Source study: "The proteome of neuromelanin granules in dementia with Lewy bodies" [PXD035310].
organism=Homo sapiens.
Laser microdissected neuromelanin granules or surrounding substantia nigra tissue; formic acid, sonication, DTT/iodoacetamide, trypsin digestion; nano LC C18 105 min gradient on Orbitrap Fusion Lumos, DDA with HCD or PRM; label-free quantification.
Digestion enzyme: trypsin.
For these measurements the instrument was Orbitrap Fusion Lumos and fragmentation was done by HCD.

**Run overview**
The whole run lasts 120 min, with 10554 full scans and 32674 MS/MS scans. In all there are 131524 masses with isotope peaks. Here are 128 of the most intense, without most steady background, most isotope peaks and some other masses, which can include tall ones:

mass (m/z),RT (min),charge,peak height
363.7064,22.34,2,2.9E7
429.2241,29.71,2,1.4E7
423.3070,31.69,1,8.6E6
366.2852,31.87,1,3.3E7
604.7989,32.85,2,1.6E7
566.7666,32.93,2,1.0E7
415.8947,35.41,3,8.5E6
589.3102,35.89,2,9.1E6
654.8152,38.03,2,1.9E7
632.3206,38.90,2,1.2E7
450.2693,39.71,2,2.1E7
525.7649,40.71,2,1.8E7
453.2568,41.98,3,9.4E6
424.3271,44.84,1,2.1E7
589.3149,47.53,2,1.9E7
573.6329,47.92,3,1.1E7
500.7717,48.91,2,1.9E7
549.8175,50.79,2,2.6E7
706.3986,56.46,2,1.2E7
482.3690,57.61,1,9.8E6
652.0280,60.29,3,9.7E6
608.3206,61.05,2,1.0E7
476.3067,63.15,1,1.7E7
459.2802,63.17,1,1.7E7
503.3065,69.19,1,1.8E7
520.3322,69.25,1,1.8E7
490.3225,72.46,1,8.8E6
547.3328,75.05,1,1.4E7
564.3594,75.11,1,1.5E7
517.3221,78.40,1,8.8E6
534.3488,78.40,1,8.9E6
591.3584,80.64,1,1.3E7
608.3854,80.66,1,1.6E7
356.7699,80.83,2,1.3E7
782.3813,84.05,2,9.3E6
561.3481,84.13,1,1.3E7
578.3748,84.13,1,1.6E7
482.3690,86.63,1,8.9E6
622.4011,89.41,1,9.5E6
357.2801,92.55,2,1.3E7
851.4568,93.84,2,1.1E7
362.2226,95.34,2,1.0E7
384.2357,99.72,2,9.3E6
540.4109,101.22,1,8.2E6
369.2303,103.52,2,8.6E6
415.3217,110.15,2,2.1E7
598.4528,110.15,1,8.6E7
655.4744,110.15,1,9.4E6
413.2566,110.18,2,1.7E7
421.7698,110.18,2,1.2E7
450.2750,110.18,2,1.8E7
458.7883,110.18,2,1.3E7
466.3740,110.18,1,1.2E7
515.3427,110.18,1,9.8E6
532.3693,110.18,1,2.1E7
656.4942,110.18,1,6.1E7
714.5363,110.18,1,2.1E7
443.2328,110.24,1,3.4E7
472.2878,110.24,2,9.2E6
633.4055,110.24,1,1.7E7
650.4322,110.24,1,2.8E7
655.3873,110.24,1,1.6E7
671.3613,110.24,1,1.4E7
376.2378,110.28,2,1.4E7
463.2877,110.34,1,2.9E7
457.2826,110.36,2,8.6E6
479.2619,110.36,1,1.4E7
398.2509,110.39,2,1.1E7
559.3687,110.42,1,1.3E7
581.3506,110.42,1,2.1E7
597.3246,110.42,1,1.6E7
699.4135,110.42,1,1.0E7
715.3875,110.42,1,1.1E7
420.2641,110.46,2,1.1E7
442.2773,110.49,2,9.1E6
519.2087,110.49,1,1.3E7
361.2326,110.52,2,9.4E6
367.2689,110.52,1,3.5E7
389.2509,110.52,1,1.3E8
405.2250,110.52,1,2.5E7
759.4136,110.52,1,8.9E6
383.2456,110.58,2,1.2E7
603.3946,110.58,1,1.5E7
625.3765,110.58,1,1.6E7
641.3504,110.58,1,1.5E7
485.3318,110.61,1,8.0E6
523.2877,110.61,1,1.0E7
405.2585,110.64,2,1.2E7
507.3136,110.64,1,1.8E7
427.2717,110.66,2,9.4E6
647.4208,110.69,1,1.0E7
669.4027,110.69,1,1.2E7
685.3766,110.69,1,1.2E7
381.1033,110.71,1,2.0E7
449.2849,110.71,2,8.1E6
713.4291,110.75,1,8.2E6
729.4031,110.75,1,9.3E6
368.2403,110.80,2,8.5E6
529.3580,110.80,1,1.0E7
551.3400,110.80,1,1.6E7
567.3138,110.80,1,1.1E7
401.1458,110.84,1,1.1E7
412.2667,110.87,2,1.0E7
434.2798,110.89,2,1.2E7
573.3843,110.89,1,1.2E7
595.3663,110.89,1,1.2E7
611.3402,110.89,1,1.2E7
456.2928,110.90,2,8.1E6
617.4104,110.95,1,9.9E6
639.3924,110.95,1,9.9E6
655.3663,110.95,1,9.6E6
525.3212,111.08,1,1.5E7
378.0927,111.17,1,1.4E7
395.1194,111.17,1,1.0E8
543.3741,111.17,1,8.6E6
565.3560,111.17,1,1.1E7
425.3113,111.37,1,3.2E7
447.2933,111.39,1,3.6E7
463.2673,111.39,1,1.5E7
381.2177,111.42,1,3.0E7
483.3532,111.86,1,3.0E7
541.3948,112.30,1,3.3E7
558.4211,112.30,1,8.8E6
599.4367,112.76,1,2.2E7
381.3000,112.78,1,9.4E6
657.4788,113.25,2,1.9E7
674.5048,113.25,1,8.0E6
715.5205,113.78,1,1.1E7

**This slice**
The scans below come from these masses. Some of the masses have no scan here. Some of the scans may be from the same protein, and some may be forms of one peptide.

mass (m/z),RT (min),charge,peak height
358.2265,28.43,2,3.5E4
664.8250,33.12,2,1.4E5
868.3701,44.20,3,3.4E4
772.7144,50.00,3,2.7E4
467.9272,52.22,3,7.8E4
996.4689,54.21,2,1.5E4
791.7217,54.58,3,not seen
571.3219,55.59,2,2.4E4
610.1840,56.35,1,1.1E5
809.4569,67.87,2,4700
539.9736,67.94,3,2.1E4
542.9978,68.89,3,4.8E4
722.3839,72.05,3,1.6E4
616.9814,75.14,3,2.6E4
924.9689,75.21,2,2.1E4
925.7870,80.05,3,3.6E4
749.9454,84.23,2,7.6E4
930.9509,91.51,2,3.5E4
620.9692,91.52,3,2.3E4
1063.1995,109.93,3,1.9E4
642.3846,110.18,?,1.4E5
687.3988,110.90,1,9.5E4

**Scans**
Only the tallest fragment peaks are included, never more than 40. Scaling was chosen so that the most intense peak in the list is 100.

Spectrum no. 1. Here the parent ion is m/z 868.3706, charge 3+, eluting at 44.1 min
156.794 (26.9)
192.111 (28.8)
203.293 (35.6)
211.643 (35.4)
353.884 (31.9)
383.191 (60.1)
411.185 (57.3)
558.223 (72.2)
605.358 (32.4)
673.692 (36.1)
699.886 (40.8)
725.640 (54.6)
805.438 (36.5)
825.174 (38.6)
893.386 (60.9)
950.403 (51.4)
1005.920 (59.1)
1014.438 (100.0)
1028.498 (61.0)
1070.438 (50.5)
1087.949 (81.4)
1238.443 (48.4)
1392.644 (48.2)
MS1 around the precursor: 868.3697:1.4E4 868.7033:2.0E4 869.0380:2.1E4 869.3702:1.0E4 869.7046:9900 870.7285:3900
Fragment ions:
y16++ 1014.438
y17++ 1087.949
b5-H2O 558.223
y8 1028.498
y14++ 893.386
y16-NH3++ 1005.920
b4-H2O 411.185
y15++ 950.403
Hits:
#1 EEGLM(ox)QNC(cam)NQM(ox)HASYLFQQDK, probability 0.90

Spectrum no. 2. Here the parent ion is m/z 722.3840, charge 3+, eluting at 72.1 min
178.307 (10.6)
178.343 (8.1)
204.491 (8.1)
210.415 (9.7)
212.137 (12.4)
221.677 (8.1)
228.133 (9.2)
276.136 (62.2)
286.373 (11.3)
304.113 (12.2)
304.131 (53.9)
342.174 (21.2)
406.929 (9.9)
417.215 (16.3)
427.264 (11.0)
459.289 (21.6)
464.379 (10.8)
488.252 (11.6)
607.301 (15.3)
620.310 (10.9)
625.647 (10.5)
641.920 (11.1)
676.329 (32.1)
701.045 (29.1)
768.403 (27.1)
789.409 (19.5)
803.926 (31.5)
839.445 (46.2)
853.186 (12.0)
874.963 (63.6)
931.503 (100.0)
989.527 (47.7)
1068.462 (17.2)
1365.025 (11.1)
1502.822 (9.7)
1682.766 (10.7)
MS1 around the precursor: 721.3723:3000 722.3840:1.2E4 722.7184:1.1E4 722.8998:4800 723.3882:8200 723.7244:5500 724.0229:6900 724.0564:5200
Fragment ions:
y18++ 931.503
y17++ 874.963
a2 276.136
b2 304.131
y16++ 839.445
y15++ 803.926
parent-CH4SO+++ 701.045
y14++ 768.403
y4 459.289
b3 417.215
b4 488.252
Hits:
#1 (cam)-M(ox)VLAAAGGVEHQQLLDLAQK, probability 0.35
#2 other, probability 0.65

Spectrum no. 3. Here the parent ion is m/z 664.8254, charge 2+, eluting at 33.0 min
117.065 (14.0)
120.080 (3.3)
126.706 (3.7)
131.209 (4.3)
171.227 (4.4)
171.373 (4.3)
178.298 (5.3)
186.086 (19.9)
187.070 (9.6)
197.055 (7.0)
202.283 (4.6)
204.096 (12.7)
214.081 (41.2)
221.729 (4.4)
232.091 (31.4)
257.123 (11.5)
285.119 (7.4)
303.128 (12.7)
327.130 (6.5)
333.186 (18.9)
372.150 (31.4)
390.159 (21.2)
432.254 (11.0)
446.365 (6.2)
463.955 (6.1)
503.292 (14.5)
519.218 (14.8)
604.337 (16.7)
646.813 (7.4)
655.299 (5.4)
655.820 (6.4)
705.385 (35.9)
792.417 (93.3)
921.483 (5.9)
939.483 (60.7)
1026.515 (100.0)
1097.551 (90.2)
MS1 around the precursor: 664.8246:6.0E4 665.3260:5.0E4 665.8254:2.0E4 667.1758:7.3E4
Fragment ions:
y10 1026.515
y8 792.417
y11 1097.551
y9 939.483
b2-H2O 214.081
y7 705.385
b4-H2O 372.150
b2 232.091
b4 390.159
y3 333.186
y6 604.337
b5-H2O 519.218
y5 503.292
a1 117.065
b3 303.128
a2 204.096
y4 432.254
b3-H2O 285.119
parent-H2O++ 655.820
imm. F 120.080
Hits:
#1 (cam)-SSASFSTTAVSAR, probability 0.75
#2 other, probability 0.25

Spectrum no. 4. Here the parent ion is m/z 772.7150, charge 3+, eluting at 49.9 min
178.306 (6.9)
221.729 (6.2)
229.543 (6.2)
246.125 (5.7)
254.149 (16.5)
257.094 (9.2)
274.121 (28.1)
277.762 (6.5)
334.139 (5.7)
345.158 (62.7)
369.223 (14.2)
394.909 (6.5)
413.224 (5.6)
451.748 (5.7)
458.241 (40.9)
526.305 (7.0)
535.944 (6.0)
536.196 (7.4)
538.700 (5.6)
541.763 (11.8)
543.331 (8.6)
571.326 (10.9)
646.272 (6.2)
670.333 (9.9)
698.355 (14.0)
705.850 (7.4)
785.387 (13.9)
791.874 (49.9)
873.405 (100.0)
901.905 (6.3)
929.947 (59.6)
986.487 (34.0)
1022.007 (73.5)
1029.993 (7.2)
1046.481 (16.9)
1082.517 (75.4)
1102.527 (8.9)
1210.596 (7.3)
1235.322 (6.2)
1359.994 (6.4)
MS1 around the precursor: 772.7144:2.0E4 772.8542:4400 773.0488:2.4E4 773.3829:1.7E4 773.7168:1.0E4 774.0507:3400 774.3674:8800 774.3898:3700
Fragment ions:
y17++ 873.405
y11 1082.517
y20++ 1022.007
b3 345.158
y18++ 929.947
y16++ 791.874
b4 458.241
y19++ 986.487
b2 274.121
y3 369.223
y7 698.355
y8 785.387
y11++ 541.763
b5 571.326
y13++ 670.333
a5 543.331
y14++ 705.850
a2 246.125
Hits:
#1 LC(cam)ALLYGDAEKPAESGGSQPPR, probability 0.99

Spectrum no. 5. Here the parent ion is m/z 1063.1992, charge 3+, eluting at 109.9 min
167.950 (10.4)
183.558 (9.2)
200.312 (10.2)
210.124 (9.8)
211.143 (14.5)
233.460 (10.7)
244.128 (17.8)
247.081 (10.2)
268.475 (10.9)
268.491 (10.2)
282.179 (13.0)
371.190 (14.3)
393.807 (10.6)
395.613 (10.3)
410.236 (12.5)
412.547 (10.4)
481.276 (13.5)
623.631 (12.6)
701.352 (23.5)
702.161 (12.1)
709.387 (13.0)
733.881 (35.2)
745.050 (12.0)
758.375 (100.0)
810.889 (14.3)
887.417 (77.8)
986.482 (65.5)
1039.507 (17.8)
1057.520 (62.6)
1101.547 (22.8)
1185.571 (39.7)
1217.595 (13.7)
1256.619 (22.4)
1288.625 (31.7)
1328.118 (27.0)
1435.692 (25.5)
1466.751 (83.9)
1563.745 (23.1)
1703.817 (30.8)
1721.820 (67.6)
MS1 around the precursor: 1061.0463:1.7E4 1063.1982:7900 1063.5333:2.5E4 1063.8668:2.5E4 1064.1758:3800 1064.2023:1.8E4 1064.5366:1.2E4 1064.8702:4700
Fragment ions:
y7 758.375
y14 1466.751
y8 887.417
b15 1721.820
y9 986.482
y10 1057.520
y11 1185.571
y14++ 733.881
b11 1288.625
b15-H2O 1703.817
b12 1435.692
y6 701.352
b13 1563.745
b20++ 1101.547
y12 1256.619
a2 244.128
y10-H2O 1039.507
internal PL 211.143
b3 371.190
b14++ 810.889
b10 1217.595
internal PLAQA 481.276
internal PLA 282.179
internal PLAQ 410.236
Hits:
#1 D(cam)VVFNYLHATAFQGTPLAQAVEGPSENVR, probability 0.40
#2 (cam)-DVVFNYLHATAFQGTPLAQAVEGPSENVR, probability 0.05
#3 other, probability 0.55

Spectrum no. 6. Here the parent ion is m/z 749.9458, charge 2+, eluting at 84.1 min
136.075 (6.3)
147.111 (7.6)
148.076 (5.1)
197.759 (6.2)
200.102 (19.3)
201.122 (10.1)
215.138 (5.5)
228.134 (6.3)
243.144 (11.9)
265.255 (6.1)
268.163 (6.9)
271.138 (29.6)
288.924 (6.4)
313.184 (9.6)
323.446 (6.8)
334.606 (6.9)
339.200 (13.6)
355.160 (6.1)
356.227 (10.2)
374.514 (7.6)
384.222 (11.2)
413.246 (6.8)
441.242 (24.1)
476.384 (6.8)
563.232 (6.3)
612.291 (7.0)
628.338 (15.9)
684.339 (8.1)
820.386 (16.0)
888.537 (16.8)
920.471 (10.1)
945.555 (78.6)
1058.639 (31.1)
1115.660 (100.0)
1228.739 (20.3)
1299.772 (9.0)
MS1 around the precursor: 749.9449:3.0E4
Fragment ions:
y11 1115.660
y9 945.555
y10 1058.639
b4 271.138
b6 441.242
y12 1228.739
b3 200.102
y8 888.537
a4 243.144
b5 384.222
a5 356.227
internal AALG 313.184
y13 1299.772
y1 147.111
a6 413.246
internal GIG 228.134
Hits:
#1 GAAALGIGTDSVILIK, probability 0.90

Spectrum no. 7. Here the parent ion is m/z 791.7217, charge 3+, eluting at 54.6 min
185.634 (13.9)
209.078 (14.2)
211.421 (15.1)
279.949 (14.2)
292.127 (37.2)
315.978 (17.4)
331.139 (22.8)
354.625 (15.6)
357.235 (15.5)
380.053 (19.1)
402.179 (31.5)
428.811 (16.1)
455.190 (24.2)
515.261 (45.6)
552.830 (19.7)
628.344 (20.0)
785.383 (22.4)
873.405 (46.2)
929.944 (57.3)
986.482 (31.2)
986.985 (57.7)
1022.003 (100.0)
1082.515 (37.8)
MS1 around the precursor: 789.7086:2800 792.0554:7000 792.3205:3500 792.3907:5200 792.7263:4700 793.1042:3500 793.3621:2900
Fragment ions:
y20++ 1022.003
y19++ 13C 986.985
y18++ 929.944
y17++ 873.405
b4 515.261
y11 1082.515
b3 402.179
y19++ 986.482
b2 331.139
y8 785.383
b5 628.344
Hits:
#1 (cam)-LC(cam)ALLYGDAEKPAESGGSQPPR, probability 0.35
#2 other, probability 0.65

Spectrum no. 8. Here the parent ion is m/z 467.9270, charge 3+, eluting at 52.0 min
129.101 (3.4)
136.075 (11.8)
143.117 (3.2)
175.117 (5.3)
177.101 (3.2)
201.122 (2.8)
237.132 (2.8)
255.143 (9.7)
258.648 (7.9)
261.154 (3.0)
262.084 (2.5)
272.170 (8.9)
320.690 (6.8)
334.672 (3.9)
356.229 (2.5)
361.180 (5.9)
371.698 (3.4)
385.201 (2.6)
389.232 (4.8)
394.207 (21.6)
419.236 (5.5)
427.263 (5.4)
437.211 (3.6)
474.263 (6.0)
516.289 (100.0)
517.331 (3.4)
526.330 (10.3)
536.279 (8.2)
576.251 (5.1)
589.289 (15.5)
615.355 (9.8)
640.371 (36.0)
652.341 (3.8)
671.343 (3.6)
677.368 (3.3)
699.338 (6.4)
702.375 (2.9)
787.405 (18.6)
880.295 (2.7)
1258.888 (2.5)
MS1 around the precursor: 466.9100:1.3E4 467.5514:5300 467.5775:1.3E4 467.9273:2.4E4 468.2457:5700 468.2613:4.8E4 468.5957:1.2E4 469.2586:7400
Fragment ions:
y4 516.289
b8++ 394.207
b8 787.405
y5 615.355
y2-NH3 255.143
y2 272.170
y4++ 258.648
y1 175.117
b8-H2O++ 385.201
Hits:
#1 HPDGIAVPVMLPR, probability 0.75
#2 other, probability 0.25

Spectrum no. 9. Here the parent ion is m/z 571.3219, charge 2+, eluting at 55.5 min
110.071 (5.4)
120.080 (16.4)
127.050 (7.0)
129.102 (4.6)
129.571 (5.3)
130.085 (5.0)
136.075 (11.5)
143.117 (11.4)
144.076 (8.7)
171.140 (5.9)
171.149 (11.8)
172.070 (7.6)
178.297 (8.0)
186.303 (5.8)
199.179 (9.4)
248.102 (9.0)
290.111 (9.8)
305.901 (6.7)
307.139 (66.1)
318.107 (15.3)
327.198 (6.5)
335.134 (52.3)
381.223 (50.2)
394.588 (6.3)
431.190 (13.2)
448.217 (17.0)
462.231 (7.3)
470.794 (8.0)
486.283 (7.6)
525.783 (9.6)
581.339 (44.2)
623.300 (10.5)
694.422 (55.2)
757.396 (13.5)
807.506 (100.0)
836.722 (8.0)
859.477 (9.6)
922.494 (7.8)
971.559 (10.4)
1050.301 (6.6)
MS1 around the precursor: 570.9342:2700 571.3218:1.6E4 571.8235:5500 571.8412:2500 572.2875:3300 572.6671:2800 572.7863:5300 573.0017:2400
Fragment ions:
y7 807.506
a2 307.139
y6 694.422
b2 335.134
y3 381.223
y5 581.339
b3 448.217
b2-NH3 318.107
b3-NH3 431.190
imm. Y 136.075
a1 144.076
b1 172.070
imm. H 110.071
y1-NH3 130.085
y1-H2O 129.102
Hits:
#1 (cam)-NYLLSLPHK, probability 0.50
#2 other, probability 0.50

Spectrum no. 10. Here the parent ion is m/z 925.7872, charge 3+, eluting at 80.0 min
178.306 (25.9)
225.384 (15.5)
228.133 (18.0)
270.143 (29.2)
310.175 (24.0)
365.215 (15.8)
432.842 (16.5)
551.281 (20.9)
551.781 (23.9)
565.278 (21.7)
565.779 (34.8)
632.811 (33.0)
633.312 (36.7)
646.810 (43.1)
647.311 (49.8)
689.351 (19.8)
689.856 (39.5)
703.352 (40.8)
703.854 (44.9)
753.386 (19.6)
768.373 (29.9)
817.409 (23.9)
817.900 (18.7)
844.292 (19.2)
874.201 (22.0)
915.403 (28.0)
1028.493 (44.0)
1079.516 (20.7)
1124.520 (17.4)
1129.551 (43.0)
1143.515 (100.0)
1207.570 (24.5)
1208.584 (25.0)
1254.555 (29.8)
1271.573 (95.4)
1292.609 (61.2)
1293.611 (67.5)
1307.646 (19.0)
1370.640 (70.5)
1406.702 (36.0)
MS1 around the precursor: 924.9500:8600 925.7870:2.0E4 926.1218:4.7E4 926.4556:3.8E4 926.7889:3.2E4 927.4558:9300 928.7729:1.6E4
Fragment ions:
y9 1143.515
y10 1271.573
y11 1370.640
b11 13C 1293.611
b11 1292.609
b11++ 13C 647.311
b12++ 13C 703.854
y8 1028.493
b11++ 646.810
b10 1129.551
b12++ 703.352
y6 768.373
y10-NH3 1254.555
b3 270.143
y7 915.403
y10-CH4SO 13C 1208.584
y10-CH4SO 1207.570
y2 310.175
b10++ 565.278
y9-CH4SO 1079.516
internal VQ 228.133
b4-H2O 365.215
Hits:
#1 APTIEQM(ox)KDVYIVQDLM(ox)ETDLYK, probability 0.90

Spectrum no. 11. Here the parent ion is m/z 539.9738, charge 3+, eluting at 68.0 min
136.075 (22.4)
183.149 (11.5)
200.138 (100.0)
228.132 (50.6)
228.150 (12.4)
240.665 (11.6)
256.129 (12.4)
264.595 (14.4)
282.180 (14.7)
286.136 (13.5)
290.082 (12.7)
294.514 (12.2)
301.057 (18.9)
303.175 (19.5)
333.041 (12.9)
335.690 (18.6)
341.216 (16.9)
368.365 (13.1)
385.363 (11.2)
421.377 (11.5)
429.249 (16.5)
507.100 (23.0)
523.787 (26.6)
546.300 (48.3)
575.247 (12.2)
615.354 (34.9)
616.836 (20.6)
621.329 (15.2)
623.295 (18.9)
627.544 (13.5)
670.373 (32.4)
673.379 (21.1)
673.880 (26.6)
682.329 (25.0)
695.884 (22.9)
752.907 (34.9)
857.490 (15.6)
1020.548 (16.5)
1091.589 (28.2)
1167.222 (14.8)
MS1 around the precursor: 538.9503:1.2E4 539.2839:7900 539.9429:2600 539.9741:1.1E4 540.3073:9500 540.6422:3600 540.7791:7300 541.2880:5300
Fragment ions:
a2 200.138
b2 228.132
y10++ 546.300
y6 615.354
y10 1091.589
y13++ 695.884
imm. Y 136.075
y2 303.175
b3 341.216
y8++ 429.249
y9 1020.548
y8 857.490
Hits:
#1 NLLSVAYKNVVGGQR, probability 0.99

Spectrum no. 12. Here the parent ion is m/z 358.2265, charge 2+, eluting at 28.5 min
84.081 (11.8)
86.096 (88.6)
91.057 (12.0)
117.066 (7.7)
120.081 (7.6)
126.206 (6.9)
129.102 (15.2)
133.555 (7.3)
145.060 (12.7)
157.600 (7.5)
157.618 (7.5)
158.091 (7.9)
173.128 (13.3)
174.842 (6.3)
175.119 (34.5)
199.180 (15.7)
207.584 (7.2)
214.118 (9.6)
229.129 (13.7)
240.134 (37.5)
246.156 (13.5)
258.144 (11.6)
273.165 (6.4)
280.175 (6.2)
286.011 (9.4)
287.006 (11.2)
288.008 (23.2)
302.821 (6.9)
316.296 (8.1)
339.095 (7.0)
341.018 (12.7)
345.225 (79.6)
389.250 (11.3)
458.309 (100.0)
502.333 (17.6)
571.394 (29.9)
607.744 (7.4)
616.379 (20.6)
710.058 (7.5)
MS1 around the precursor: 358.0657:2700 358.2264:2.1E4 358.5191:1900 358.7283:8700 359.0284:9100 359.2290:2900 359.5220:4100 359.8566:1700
Fragment ions:
y4 458.309
imm. L/I 86.096
y3 345.225
b3-H2O 240.134
y1 175.119
y5 571.394
y2-NH3 229.129
y2 246.156
b2 145.060
b3 258.144
y1-NH3 158.091
a2 117.066
Hits:
#1 GSLLVAR, probability 0.95

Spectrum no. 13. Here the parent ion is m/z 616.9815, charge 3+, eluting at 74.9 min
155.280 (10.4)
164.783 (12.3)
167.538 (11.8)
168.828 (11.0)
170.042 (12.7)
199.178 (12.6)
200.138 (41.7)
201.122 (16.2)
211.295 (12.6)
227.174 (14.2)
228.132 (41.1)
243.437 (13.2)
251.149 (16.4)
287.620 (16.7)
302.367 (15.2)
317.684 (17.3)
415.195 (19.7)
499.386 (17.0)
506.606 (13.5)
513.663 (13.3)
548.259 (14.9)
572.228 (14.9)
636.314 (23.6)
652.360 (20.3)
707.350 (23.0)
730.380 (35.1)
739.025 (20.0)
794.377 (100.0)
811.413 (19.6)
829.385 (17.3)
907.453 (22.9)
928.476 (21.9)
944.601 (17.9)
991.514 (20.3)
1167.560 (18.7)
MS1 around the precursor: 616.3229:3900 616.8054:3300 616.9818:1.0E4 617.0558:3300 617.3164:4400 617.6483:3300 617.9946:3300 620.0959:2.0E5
Fragment ions:
y7 794.377
a2 200.138
b2 228.132
y7-CH4SO 730.380
y5 636.314
y6 707.350
y8 907.453
y15++ 811.413
b8 829.385
Hits:
#1 NIANPTAM(ox)LLSASNM(ox)LR, probability 0.90

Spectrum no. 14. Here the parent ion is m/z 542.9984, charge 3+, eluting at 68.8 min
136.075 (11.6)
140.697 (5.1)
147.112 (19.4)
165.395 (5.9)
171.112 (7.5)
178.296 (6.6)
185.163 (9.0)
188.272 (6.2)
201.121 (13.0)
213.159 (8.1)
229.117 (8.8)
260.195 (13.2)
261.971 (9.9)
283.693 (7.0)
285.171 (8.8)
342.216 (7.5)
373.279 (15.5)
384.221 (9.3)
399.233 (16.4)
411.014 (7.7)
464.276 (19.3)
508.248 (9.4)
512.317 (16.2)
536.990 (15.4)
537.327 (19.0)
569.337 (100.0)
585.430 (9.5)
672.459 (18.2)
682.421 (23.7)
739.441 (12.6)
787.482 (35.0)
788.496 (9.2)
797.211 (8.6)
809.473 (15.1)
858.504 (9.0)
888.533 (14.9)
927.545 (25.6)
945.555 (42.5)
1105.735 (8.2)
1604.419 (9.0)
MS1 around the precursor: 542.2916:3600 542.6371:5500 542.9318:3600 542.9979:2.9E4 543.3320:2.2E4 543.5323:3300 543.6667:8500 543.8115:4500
Relative to scan 6, this peptide measures about 128.10 Da heavier. Shared peaks include that scan's y1, y8 and y9. Shifted by that mass: that scan's b4 to 399.233 (b5 here), b5 to 512.317 (b6 here), b6 to 569.337 (b7 here).
Fragment ions:
b7 569.337
y9 945.555
y7 787.482
y9-H2O 927.545
b8 682.421
y1 147.112
y9-H2O++ 464.276
parent-H2O+++ 13C 537.327
y6 672.459
b5 399.233
b6 512.317
y3 373.279
parent-H2O+++ 536.990
y8 888.533
y2 260.195
b9 739.441
y5 585.430
internal VI-CO 185.163
b7++ 285.171
internal VI 213.159
internal LG 171.112
Hits:
#1 KGAAALGIGTDSVILIK, probability 0.99

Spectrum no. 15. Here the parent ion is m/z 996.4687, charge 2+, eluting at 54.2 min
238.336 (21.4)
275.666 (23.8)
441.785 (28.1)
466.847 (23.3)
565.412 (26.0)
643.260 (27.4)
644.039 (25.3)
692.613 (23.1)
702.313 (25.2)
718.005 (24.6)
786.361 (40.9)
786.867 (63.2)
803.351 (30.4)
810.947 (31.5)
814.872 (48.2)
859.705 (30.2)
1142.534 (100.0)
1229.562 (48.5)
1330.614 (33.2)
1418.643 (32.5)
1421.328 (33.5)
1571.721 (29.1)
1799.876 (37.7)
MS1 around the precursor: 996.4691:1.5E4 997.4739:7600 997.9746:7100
Fragment ions:
y11 1142.534
y16++ 13C 786.867
y12 1229.562
y17++ 814.872
y16++ 786.361
y13 1330.614
y8 803.351
y16 1571.721
y7 702.313
Hits:
#1 SYLGPGSTSPLETSGNPN(deam)GR, probability 0.70
#2 SYLGPGSTSPLETSGN(deam)PNGR, probability 0.15
#3 other, probability 0.15

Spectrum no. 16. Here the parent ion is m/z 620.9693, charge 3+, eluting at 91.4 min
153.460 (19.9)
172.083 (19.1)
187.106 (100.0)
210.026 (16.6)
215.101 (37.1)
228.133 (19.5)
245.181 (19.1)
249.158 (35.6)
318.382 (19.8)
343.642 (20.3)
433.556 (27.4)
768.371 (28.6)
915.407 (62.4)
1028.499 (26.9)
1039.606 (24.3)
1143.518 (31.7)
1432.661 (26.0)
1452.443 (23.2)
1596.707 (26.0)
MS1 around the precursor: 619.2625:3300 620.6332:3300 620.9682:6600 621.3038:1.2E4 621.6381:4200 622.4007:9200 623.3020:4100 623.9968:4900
Relative to scan 10, this peptide measures about 914.45 Da lighter. Shared peaks include that scan's y6, y7, y8 and y9. Shifted by that mass: that scan's b10 to 215.101 (b2 here).
Fragment ions:
a2 187.106
y7 915.407
b2 215.101
y9 1143.518
y6 768.371
y8 1028.499
internal VQ 228.133
Hits:
#1 DVYIVQDLM(ox)ETDLYK, probability 0.90

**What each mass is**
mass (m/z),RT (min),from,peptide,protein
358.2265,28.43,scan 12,GSLLVAR,ATP6AP1
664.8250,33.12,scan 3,(cam)-SSASFSTTAVSAR (uncertain),"STXBP1, if the peptide is right"
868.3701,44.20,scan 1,EEGLM(ox)QNC(cam)NQM(ox)HASYLFQQDK,GAD2
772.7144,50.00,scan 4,LC(cam)ALLYGDAEKPAESGGSQPPR,GAD2
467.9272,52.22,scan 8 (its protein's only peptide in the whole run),HPDGIAVPVMLPR (uncertain),"ALKBH8, if the peptide is right (rests on one peptide)"
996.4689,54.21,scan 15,SYLGPGSTSPLETSGNPN(deam)GR (site uncertain),SLC6A17
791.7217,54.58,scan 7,(cam)-LC(cam)ALLYGDAEKPAESGGSQPPR (only a guess),"GAD2, if the peptide is right"
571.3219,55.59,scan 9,(cam)-NYLLSLPHK (uncertain),"MAPK1, if the peptide is right"
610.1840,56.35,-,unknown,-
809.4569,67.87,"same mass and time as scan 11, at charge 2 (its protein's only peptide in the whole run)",NLLSVAYKNVVGGQR,SFN (rests on one peptide)
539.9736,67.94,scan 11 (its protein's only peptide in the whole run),NLLSVAYKNVVGGQR,SFN (rests on one peptide)
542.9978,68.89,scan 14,KGAAALGIGTDSVILIK,GAD2
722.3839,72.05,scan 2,(cam)-M(ox)VLAAAGGVEHQQLLDLAQK (only a guess),"UQCRC1, if the peptide is right"
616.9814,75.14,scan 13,NIANPTAM(ox)LLSASNM(ox)LR,IDH3B
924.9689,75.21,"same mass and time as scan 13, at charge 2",NIANPTAM(ox)LLSASNM(ox)LR,IDH3B
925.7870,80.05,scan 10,APTIEQM(ox)KDVYIVQDLM(ox)ETDLYK,MAPK1
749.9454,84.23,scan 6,GAAALGIGTDSVILIK,GAD2
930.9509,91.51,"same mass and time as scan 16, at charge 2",DVYIVQDLM(ox)ETDLYK,MAPK1 (or a close relative)
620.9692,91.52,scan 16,DVYIVQDLM(ox)ETDLYK,MAPK1 (or a close relative)
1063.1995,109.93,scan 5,D(cam)VVFNYLHATAFQGTPLAQAVEGPSENVR (only a guess),"UQCRC1, if the peptide is right"
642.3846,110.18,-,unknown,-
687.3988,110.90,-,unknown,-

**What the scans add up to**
- Scans 1, 4, 6 and 14: 4 peptides of Glutamate decarboxylase 2 (GAD2, Q05329). These scans cover residues 44-65, 287-303 and 411-431 of its 585 residues. Scan 7 may belong here too.
- Scans 10 and 16: 2 peptides of Mitogen-activated protein kinase 1 (MAPK1, P28482). These scans cover residues 92-114 of its 360 residues. 1 of the peptides could also come from a close relative. Scan 9 may belong here too.